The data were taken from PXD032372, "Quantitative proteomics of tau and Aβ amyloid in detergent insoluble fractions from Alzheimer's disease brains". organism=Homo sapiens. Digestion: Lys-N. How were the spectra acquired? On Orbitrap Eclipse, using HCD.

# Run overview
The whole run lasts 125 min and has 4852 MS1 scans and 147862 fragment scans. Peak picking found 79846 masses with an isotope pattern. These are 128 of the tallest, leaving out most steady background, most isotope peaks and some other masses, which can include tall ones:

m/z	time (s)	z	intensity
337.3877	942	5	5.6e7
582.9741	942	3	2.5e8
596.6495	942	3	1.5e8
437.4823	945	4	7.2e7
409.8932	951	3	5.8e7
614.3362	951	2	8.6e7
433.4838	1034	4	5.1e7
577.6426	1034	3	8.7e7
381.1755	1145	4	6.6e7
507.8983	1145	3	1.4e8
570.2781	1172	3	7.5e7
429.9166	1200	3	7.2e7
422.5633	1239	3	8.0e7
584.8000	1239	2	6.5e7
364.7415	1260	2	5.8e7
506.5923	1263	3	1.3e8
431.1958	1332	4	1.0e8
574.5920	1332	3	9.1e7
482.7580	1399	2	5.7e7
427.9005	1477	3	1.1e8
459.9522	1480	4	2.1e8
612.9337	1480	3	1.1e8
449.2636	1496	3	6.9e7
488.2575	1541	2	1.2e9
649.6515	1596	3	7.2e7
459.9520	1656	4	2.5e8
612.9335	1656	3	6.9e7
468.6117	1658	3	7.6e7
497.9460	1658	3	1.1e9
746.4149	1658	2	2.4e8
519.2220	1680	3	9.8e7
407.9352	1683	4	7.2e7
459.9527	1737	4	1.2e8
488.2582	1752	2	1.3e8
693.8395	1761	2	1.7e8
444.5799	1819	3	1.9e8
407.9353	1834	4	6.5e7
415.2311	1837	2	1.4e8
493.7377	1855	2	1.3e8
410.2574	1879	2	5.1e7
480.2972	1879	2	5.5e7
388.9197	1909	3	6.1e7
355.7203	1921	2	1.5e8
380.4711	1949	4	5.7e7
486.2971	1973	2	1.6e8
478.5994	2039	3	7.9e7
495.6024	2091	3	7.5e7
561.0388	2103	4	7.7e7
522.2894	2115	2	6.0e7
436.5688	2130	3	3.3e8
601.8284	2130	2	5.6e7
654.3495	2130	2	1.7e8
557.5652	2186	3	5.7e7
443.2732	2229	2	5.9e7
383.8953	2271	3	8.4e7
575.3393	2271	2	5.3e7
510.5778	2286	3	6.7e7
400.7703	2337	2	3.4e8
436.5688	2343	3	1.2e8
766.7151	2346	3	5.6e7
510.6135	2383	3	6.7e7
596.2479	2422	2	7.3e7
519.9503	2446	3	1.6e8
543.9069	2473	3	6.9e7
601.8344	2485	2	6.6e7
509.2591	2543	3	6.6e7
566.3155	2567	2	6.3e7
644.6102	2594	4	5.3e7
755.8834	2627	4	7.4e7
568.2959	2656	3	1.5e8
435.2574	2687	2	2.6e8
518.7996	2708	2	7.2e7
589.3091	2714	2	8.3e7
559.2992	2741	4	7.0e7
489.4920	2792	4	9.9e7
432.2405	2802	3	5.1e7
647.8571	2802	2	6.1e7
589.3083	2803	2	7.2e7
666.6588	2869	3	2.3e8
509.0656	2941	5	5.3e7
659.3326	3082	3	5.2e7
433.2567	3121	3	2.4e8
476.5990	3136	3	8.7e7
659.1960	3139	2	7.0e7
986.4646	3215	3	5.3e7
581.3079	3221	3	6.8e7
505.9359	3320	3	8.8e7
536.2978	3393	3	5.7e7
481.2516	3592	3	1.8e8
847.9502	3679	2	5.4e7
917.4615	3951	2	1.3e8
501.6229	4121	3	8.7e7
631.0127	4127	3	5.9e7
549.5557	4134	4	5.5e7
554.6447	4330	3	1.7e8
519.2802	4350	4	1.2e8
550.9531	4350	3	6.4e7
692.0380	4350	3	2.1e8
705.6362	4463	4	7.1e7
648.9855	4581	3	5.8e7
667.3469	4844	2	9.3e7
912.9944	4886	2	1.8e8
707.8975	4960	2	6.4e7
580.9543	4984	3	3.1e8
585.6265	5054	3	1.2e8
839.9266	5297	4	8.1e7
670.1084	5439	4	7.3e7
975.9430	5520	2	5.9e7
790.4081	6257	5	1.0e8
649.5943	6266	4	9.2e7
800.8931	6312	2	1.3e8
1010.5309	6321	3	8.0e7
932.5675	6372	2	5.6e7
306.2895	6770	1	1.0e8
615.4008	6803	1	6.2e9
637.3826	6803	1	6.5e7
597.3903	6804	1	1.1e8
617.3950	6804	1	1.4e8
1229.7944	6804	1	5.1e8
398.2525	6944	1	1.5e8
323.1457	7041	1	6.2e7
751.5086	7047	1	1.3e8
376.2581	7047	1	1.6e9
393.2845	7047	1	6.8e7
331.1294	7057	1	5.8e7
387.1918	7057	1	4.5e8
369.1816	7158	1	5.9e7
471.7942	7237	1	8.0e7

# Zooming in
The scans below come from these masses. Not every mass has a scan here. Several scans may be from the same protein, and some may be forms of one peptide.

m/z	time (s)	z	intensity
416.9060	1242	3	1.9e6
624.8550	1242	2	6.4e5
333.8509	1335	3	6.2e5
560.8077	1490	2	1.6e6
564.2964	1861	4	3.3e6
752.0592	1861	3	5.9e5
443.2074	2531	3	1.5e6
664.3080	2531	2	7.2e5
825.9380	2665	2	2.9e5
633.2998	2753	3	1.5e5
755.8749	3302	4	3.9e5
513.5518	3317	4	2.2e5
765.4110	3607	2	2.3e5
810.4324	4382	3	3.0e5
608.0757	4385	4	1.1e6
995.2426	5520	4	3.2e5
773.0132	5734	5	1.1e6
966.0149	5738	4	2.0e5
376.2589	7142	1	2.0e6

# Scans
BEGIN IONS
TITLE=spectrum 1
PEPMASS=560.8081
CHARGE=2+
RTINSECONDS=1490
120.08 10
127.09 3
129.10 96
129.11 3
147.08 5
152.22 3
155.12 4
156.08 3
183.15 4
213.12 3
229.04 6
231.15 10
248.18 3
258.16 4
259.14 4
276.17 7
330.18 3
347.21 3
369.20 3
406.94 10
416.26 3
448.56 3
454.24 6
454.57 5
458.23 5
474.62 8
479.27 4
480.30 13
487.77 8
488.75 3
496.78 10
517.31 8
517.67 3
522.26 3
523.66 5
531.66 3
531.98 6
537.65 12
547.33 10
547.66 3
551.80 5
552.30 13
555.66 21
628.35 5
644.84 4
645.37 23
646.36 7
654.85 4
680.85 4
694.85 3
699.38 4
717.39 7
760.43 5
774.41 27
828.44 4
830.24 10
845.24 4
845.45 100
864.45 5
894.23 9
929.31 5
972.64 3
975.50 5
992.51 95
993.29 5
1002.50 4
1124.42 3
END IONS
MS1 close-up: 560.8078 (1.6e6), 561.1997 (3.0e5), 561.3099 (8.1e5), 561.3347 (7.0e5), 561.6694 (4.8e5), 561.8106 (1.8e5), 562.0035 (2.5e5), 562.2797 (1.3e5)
Best candidate: KFAEQTLRQ
Probability: 0.99
Also possible: none
From: Plectin (PLEC, Q15149)
Peaks accounted for: 147.08 = y1, 416.26 = y3, 517.31 = y4, 645.37 = y5, 774.41 = y6, 845.45 = y7, 992.51 = y8, 276.17 = b2, 347.21 = b3, 487.77 = b8(2+), 628.35 = y5-17, 975.50 = y8-17, 258.16 = b2-18, 259.14 = b2-17, 330.18 = b3-17, 458.23 = b4-18, 248.18 = a2, 551.80 = parent-18(2+), 552.30 = parent-17(2+), 120.08 = F immonium, 129.11 = R immonium

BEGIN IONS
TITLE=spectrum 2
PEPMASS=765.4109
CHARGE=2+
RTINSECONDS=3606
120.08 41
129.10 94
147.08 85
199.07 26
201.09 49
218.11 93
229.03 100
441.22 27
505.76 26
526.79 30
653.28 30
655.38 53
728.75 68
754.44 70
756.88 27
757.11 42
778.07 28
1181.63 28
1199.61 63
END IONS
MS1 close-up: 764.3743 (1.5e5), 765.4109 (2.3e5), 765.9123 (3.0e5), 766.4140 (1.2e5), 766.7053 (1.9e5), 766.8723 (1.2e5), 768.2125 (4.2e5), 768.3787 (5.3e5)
Best candidate: KLNVAEVTQSEIAQ
Probability: 0.90
Also possible: none
From: Alpha-parvin (PARVA, Q9NVD7)
Peaks accounted for: 147.08 = y1, 218.11 = y2, 655.38 = b6, 754.44 = b7, 1199.61 = b11, 201.09 = y2-17, 526.79 = b10-18(2+), 1181.63 = b11-18

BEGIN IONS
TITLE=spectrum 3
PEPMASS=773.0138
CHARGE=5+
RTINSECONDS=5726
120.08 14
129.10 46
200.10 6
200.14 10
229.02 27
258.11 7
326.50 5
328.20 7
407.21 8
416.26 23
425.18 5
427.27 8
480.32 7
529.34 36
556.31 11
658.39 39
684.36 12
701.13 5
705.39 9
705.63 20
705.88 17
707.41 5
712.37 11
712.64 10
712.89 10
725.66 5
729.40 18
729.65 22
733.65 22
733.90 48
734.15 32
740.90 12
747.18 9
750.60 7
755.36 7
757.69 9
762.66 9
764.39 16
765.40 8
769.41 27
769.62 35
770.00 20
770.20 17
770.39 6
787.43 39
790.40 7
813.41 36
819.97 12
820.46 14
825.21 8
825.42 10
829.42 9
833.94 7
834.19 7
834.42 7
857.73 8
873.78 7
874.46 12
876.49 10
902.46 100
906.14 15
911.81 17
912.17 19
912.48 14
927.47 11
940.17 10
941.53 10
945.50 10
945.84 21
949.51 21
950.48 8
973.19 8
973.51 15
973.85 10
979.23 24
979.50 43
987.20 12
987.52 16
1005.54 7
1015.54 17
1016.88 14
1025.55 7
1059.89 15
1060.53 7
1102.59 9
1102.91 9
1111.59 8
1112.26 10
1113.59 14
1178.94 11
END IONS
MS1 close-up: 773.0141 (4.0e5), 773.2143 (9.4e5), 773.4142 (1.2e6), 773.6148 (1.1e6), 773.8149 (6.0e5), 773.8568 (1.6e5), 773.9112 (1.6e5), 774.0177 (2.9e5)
Best candidate: KAQVEQELTTLRLQLEETDHQKNLLDEELQRL
Probability: 0.99
Also possible: none
From: Plectin (PLEC, Q15149)
Peaks accounted for: 416.26 = y3, 529.34 = y4, 658.39 = y5, 787.43 = y6, 902.46 = y7, 1015.54 = y8, 945.50 = y23(3+), 1016.88 = y25(3+), 1059.89 = y26(3+), 1102.59 = y27(3+), 200.14 = b2, 328.20 = b3, 427.27 = b4, 556.31 = b5, 684.36 = b6, 813.41 = b7, 407.21 = b7(2+), 819.97 = b14(2+), 876.49 = b15(2+), 1005.54 = b17(2+), 1113.59 = b19(2+), 873.78 = b22(3+), 911.81 = b23(3+), 949.51 = b24(3+), 987.20 = b25(3+), 1025.55 = b26(3+), 1111.59 = y9-17, 740.90 = y12-18(2+), 769.41 = parent-18(5+), 769.62 = parent-17(5+), 200.10 = int AQ, 258.11 = int EQ, 945.84 = y23(3+) isotope

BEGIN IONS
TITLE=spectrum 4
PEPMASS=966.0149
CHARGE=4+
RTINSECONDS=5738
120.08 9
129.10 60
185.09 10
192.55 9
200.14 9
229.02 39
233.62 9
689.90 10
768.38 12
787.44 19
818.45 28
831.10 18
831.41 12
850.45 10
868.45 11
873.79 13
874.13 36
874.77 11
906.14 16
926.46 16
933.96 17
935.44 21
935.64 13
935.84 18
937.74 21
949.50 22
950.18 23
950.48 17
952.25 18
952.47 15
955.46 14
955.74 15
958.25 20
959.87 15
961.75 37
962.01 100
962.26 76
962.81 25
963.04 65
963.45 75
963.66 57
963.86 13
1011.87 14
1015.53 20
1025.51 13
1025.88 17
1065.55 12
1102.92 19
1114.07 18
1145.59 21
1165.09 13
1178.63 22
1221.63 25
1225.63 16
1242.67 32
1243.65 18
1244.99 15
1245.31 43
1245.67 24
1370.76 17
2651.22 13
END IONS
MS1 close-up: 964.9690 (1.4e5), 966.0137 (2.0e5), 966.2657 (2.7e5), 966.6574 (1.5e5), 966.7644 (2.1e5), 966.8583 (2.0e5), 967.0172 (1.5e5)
The same neutral mass as scan 3, at another charge and at about the same time. Shared peaks include scan 3's b2, b22(3+), b24(3+), y6 and y8.
Best candidate: KAQVEQELTTLRLQLEETDHQKNLLDEELQRL
Probability: 0.90
Also possible: none
From: Plectin (PLEC, Q15149)
Peaks accounted for: 787.44 = y6, 1015.53 = y8, 1242.67 = y10, 1370.76 = y11, 818.45 = y13(2+), 874.13 = y21(3+), 1145.59 = y28(3+), 1178.63 = y29(3+), 1244.99 = y31(3+), 200.14 = b2, 831.10 = b21(3+), 873.79 = b22(3+), 949.50 = b24(3+), 1225.63 = y10-17, 961.75 = parent-17(4+), 962.01 = parent-17(4+) isotope, 962.26 = parent-17(4+) 2nd isotope

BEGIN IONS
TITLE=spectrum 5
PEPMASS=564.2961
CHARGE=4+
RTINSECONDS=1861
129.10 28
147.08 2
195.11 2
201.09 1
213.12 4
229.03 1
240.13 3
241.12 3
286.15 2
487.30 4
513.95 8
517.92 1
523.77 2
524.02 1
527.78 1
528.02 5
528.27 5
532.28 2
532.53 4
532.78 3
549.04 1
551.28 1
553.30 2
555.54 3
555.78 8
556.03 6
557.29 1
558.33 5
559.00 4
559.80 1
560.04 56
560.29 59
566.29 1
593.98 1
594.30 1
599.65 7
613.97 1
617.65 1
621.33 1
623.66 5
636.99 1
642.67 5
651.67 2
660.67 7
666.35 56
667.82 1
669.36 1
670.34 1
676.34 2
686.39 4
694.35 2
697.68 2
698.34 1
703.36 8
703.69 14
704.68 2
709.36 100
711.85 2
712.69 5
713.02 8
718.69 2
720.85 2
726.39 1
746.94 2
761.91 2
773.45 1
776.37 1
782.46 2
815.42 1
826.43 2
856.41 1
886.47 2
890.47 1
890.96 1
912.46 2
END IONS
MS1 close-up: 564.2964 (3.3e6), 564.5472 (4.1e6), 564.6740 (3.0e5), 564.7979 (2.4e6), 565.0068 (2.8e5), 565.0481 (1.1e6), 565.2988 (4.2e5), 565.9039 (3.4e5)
Best candidate: KEAEQEAARRAQAEQAALRQ
Probability: 0.99
Also possible: none
From: Plectin (PLEC, Q15149)
Peaks accounted for: 147.08 = y1, 487.30 = y4, 558.33 = y5, 686.39 = y6, 815.42 = y7, 886.47 = y8, 621.33 = y11(2+), 513.95 = y14(3+), 599.65 = y16(3+), 642.67 = y17(3+), 666.35 = y18(3+), 709.36 = y19(3+), 566.29 = b15(3+), 286.15 = y2-17, 669.36 = y6-17, 726.39 = y13-17(2+), 761.91 = y14-17(2+), 826.43 = y15-17(2+), 890.47 = y16-17(2+), 240.13 = b2-18, 241.12 = b2-17, 676.34 = b12-17(2+), 711.85 = b13-17(2+), 776.37 = b14-17(2+), 559.80 = parent-18(4+), 560.04 = parent-17(4+), 201.09 = int EA, 560.29 = parent-17(4+) isotope

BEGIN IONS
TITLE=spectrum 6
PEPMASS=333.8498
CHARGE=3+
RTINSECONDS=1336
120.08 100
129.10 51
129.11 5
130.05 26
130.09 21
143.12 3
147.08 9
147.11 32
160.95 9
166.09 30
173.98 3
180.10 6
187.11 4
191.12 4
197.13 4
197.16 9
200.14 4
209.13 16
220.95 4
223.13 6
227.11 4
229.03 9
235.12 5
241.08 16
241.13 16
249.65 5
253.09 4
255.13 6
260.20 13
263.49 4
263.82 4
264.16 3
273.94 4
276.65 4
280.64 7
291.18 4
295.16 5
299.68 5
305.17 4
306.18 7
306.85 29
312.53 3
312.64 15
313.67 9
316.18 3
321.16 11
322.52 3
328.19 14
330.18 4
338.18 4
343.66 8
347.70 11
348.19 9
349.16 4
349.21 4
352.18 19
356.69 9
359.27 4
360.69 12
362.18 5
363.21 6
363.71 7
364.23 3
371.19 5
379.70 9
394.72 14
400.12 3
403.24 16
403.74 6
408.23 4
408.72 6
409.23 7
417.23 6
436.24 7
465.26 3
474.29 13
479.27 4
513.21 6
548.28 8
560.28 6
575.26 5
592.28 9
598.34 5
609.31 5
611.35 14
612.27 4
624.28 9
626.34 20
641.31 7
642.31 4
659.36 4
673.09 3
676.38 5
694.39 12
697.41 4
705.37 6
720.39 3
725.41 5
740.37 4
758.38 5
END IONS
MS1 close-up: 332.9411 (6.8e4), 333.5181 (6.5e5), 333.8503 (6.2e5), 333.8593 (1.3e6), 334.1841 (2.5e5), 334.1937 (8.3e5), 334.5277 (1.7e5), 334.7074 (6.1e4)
Best candidate: KAHAFAVQQ
Probability: 0.95
Also possible: none
From: Plectin (PLEC, Q15149)
Peaks accounted for: 147.08 = y1, 200.14 = b2, 408.23 = b4, 626.34 = b6, 313.67 = b6(2+), 725.41 = b7, 363.21 = b7(2+), 130.05 = y1-17, 609.31 = b6-17, 598.34 = a6, 120.08 = F immonium
Apparently also in the isolation window: KIM(+15.99)HDVIK/3 at m/z 333.86, with 147.11 = y1, 260.20 = y2, 359.27 = y3, 474.29 = y4, 611.35 = y5, 740.37 = b6, 758.38 = y6

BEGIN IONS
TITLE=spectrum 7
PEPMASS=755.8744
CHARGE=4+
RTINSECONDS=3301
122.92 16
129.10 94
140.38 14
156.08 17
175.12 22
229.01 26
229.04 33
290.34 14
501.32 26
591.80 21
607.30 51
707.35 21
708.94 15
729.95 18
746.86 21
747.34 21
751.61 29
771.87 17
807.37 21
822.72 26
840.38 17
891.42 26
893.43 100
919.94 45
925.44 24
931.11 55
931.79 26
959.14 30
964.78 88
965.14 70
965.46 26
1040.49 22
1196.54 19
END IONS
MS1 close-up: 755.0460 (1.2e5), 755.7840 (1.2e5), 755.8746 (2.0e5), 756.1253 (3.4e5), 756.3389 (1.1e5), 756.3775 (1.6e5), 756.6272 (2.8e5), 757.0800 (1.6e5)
Best candidate: KTLPN(+0.98)GRDALDGPAAEAEPEHSFDGLRR
Probability: 0.75
Also possible: none
From: Plectin (PLEC, Q15149), if the peptide is right
Peaks accounted for: 175.12 = y1, 501.32 = y4, 607.30 = y10(2+), 707.35 = y12(2+), 807.37 = y14(2+), 891.42 = y16(2+), 919.94 = y17(2+), 822.72 = y23(3+), 893.43 = y25(3+), 931.11 = y26(3+), 964.78 = y27(3+), 591.80 = b11(2+), 1196.54 = y22-17(2+), 751.61 = parent-17(4+)

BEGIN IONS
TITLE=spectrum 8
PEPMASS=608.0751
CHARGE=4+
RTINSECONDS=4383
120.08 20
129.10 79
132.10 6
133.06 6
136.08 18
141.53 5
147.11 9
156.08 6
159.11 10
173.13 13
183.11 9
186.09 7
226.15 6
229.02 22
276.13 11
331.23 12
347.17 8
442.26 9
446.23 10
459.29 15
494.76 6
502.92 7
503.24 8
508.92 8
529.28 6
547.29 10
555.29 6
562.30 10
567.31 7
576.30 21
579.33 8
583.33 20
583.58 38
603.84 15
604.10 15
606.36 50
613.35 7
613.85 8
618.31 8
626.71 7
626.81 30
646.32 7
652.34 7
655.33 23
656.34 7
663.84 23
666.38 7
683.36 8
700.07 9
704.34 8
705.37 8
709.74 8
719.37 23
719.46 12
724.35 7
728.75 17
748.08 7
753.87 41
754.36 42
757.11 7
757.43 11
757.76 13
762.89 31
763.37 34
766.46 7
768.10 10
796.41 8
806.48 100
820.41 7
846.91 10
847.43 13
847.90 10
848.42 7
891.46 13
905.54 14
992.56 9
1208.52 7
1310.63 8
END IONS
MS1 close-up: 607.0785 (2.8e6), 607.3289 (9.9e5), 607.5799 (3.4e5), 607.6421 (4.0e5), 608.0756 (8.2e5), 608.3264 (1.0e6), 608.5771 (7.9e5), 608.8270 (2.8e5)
Best candidate: KAVTGYRDPYTGQSVSLFQALK
Probability: 0.99
Also possible: none
From: Plectin (PLEC, Q15149)
Peaks accounted for: 147.11 = y1, 331.23 = y3, 459.29 = y4, 606.36 = y5, 719.46 = y6, 806.48 = y7, 905.54 = y8, 992.56 = y9, 891.46 = b8, 446.23 = b8(2+), 494.76 = b9(2+), 576.30 = b10(2+), 626.81 = b11(2+), 655.33 = b12(2+), 719.37 = b13(2+), 762.89 = b14(2+), 508.92 = b14(3+), 129.10 = y1-18, 442.26 = y4-17, 183.11 = b2-17, 618.31 = b11-17(2+), 646.32 = b12-18(2+), 753.87 = b14-18(2+), 754.36 = b14-17(2+), 846.91 = b16-18(2+), 847.43 = b16-17(2+), 186.09 = int GQ, 276.13 = int FQ, 347.17 = int FQA, 120.08 = F immonium, 136.08 = Y immonium

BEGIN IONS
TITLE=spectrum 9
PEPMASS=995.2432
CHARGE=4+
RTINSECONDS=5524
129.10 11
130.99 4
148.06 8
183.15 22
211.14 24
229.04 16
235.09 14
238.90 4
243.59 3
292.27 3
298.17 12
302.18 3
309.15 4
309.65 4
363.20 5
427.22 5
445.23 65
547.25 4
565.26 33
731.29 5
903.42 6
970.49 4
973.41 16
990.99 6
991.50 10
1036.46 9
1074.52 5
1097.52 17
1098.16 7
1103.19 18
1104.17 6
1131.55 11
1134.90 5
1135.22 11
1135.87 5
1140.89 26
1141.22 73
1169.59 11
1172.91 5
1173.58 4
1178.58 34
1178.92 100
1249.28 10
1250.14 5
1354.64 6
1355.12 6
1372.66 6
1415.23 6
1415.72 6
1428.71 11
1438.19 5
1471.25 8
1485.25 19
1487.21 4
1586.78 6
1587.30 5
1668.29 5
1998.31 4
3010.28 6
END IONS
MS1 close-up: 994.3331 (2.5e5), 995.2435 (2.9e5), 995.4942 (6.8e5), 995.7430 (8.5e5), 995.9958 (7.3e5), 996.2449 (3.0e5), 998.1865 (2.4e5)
Best candidate: KAYSDPSTGEPATYGELQQRC(+57.02)RPDQLTGLSLLPLSE
Probability: 0.90
Also possible: none
From: Plectin (PLEC, Q15149)
Peaks accounted for: 148.06 = y1, 235.09 = y2, 445.23 = y4, 363.20 = b3, 565.26 = b5, 1036.46 = b10, 1354.64 = b24(2+), 903.42 = b24(3+), 1103.19 = b30(3+), 1140.89 = b31(3+), 1178.58 = b32(3+), 427.22 = y4-18, 547.25 = b5-18, 990.99 = parent-17(4+), 298.17 = int PLS, 1141.22 = b31(3+) isotope, 1178.92 = b32(3+) isotope

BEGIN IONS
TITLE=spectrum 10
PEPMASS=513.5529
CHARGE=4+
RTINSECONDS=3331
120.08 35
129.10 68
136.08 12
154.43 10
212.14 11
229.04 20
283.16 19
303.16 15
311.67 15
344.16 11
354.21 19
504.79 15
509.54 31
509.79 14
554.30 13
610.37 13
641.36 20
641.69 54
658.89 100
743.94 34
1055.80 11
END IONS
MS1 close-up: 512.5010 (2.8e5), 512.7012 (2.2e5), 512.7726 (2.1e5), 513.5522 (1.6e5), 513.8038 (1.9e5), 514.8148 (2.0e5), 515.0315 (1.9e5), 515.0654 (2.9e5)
Best candidate: KLEGHGLPANLPRRLVPPS
Probability: 0.90
Also possible: none
From: EH domain-containing protein 2 (EHD2, Q9NZN4)
Peaks accounted for: 610.37 = y11(2+), 658.89 = y12(2+), 743.94 = y14(2+), 641.69 = y18(3+), 283.16 = b5(2+), 311.67 = b6(2+), 303.16 = b6-17(2+)

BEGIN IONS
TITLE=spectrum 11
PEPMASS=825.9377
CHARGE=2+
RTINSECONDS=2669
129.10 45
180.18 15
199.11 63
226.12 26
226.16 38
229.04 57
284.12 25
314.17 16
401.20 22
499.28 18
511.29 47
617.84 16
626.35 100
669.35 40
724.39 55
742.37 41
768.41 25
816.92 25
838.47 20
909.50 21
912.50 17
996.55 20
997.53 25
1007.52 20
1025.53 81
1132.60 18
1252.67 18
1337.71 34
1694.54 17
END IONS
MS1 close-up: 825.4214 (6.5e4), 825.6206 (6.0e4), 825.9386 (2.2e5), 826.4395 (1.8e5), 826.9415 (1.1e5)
Best candidate: (+42.01)-ATSPQKSPSVPKSPTP
Probability: 0.90
Also possible: none
From: Alpha-parvin (PARVA, Q9NVD7)
Peaks accounted for: 314.17 = y3, 401.20 = y4, 626.35 = y6, 909.50 = y9, 996.55 = y10, 1252.67 = y12, 742.37 = b7, 1025.53 = b10, 1337.71 = b13, 669.35 = b13(2+), 768.41 = b15(2+), 199.11 = y2-18, 511.29 = y5-18, 617.84 = y12-18(2+), 284.12 = b3-18, 1007.52 = b10-18, 997.53 = a10, 816.92 = parent-18(2+), 226.12 = int PQ, 226.16 = int PK

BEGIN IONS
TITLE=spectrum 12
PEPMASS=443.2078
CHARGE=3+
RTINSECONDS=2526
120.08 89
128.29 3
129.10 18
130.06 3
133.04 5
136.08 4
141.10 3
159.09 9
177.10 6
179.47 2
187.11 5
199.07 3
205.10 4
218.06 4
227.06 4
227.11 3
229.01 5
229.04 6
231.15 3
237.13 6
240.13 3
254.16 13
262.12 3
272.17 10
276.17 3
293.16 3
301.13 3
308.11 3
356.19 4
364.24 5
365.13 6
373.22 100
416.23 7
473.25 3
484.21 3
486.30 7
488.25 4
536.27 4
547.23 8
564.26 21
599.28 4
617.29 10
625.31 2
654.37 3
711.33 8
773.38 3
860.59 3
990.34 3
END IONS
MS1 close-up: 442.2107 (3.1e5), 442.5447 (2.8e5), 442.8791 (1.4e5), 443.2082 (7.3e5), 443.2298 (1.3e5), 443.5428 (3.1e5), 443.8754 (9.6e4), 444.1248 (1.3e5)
Best candidate: KAFC(+57.02)GFEDPRT
Probability: 0.99
Also possible: none
From: Plectin (PLEC, Q15149)
Peaks accounted for: 276.17 = y2, 373.22 = y3, 187.11 = y3(2+), 488.25 = y4, 617.29 = y5, 564.26 = b5, 711.33 = b6, 356.19 = y3-17, 599.28 = y5-18, 547.23 = b5-17, 536.27 = a5, 177.10 = int GF-28, 205.10 = int GF, 218.06 = int C(+57.02)G, 254.16 = int PR, 308.11 = int FC(+57.02), 365.13 = int FC(+57.02)G, 120.08 = F immonium, 133.04 = C(cam) immonium

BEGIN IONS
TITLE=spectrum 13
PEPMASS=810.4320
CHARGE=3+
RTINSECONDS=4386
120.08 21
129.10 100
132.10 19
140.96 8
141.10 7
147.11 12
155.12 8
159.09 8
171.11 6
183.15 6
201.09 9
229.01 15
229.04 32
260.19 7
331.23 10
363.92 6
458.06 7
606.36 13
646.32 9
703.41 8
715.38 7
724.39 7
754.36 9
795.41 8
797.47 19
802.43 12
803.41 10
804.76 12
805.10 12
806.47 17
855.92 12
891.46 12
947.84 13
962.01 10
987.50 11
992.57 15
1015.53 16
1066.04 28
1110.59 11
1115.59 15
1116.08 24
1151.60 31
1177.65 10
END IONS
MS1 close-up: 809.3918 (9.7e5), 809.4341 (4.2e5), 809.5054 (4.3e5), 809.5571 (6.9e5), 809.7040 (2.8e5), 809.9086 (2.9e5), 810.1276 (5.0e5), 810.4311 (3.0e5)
Same neutral mass as scan 8, in a different charge state and at about the same time. The peaks in common include scan 8's b8, y1, y3, y5, y7 and y9.
Best candidate: KAVTGYRDPYTGQSVSLFQALK
Probability: 0.99
Also possible: none
From: Plectin (PLEC, Q15149)
Peaks accounted for: 147.11 = y1, 260.19 = y2, 331.23 = y3, 606.36 = y5, 806.47 = y7, 992.57 = y9, 1177.65 = y11, 1015.53 = y18(2+), 1066.04 = y19(2+), 1115.59 = y20(2+), 891.46 = b8, 855.92 = b16(2+), 129.10 = y1-18, 141.10 = b3-18(2+), 646.32 = b12-18(2+), 754.36 = b14-17(2+), 803.41 = b15-18(2+), 804.76 = parent-17(3+), 171.11 = int AV, 120.08 = F immonium

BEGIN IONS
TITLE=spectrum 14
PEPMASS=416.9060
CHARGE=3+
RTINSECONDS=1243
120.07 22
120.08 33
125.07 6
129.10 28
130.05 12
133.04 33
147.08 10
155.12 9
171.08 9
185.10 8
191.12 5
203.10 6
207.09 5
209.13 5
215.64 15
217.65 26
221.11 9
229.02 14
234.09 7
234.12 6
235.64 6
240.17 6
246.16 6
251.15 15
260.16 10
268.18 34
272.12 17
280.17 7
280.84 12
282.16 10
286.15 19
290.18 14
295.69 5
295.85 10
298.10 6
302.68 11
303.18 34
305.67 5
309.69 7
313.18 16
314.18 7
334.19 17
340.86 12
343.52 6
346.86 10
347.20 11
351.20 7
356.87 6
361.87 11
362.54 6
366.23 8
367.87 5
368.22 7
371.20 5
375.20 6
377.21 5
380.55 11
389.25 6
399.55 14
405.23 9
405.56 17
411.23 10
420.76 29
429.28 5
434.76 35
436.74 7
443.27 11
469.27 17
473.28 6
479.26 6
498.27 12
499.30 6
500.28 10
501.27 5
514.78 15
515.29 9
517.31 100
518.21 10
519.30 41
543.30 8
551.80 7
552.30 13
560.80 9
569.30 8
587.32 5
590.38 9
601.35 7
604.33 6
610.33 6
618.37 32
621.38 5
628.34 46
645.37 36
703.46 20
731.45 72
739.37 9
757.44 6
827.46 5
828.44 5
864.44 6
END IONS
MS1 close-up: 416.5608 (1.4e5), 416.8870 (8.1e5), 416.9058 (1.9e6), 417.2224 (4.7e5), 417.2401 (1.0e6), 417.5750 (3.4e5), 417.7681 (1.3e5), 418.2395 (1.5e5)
Compared with scan 1, this peptide measures about 128.09 Da heavier. Shared peaks include that scan's y1, y4 and y5.
Best candidate: KKFAEQTLRQ
Probability: 0.99
Also possible: none
From: Plectin (PLEC, Q15149)
Peaks accounted for: 147.08 = y1, 303.18 = y2, 517.31 = y4, 645.37 = y5, 129.10 = b2(2+), 302.68 = b5(2+), 130.05 = y1-17, 286.15 = y2-17, 499.30 = y4-18, 500.28 = y4-17, 628.34 = y5-17, 314.18 = y5-18(2+), 551.80 = y9-18(2+), 552.30 = y9-17(2+), 240.17 = b2-17, 587.32 = b5-17, 411.23 = parent-17(3+), 120.08 = F immonium

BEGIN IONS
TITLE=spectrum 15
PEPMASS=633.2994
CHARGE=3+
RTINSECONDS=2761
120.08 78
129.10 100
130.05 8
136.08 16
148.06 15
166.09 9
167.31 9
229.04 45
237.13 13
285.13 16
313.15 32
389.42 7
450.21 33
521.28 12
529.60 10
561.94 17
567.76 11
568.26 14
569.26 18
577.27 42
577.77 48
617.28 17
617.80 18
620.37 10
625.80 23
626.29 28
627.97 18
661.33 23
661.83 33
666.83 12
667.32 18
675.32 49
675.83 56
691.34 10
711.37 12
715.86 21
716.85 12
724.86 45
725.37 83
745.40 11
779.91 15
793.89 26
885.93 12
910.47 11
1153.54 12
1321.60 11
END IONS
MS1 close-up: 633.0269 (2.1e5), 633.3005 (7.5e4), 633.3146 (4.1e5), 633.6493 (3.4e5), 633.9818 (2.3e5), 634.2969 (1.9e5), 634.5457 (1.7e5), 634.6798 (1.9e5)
Best candidate: unassigned

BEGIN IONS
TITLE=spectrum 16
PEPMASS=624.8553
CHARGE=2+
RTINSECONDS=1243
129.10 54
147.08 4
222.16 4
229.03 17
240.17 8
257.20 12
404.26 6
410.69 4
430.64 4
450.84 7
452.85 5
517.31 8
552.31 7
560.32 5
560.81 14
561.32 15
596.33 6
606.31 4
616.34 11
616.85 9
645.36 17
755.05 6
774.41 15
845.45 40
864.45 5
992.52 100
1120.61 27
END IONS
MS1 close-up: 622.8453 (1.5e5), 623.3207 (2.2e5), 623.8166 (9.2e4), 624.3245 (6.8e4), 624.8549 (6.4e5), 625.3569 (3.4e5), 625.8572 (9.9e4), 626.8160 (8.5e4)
Same neutral mass as scan 14, in a different charge state and at about the same time. The peaks in common include scan 14's y1, y4 and y5.
Best candidate: KKFAEQTLRQ
Probability: 0.99
Also possible: none
From: Plectin (PLEC, Q15149)
Peaks accounted for: 147.08 = y1, 517.31 = y4, 645.36 = y5, 774.41 = y6, 845.45 = y7, 992.52 = y8, 1120.61 = y9, 560.81 = y9(2+), 257.20 = b2, 404.26 = b3, 240.17 = b2-17, 616.34 = parent-17(2+), 561.32 = y9(2+) isotope

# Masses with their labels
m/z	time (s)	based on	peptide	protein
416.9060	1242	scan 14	KKFAEQTLRQ	PLEC
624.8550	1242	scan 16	KKFAEQTLRQ	PLEC
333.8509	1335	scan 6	KAHAFAVQQ	PLEC
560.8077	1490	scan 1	KFAEQTLRQ	PLEC
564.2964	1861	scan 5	KEAEQEAARRAQAEQAALRQ	PLEC
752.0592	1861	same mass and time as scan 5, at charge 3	KEAEQEAARRAQAEQAALRQ	PLEC
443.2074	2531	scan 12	KAFC(+57.02)GFEDPRT	PLEC
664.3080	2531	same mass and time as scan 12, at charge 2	KAFC(+57.02)GFEDPRT	PLEC
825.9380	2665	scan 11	(+42.01)-ATSPQKSPSVPKSPTP	PARVA
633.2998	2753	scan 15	unlabelled	-
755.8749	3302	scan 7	KTLPN(+0.98)GRDALDGPAAEAEPEHSFDGLRR (uncertain)	PLEC, if the peptide is right
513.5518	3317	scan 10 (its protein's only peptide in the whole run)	KLEGHGLPANLPRRLVPPS	EHD2 (rests on one peptide)
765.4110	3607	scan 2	KLNVAEVTQSEIAQ	PARVA
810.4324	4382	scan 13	KAVTGYRDPYTGQSVSLFQALK	PLEC
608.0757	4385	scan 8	KAVTGYRDPYTGQSVSLFQALK	PLEC
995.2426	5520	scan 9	KAYSDPSTGEPATYGELQQRC(+57.02)RPDQLTGLSLLPLSE	PLEC
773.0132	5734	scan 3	KAQVEQELTTLRLQLEETDHQKNLLDEELQRL	PLEC
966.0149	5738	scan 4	KAQVEQELTTLRLQLEETDHQKNLLDEELQRL	PLEC
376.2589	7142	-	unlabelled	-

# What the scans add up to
- Scans 1, 3, 4, 5, 6, 8, 9, 12, 13, 14 and 16: 8 peptides of Plectin (PLEC, Q15149). These scans cover residues 2189-2197, 2277-2296, 2308-2349, 3237-3258, 3316-3351 and 4491-4501 of its 4684 residues. Scan 7 may belong here too.
- Scans 2 and 11: 2 peptides of Alpha-parvin (PARVA, Q9NVD7). These scans cover residues 2-17 and 140-153 of its 372 residues.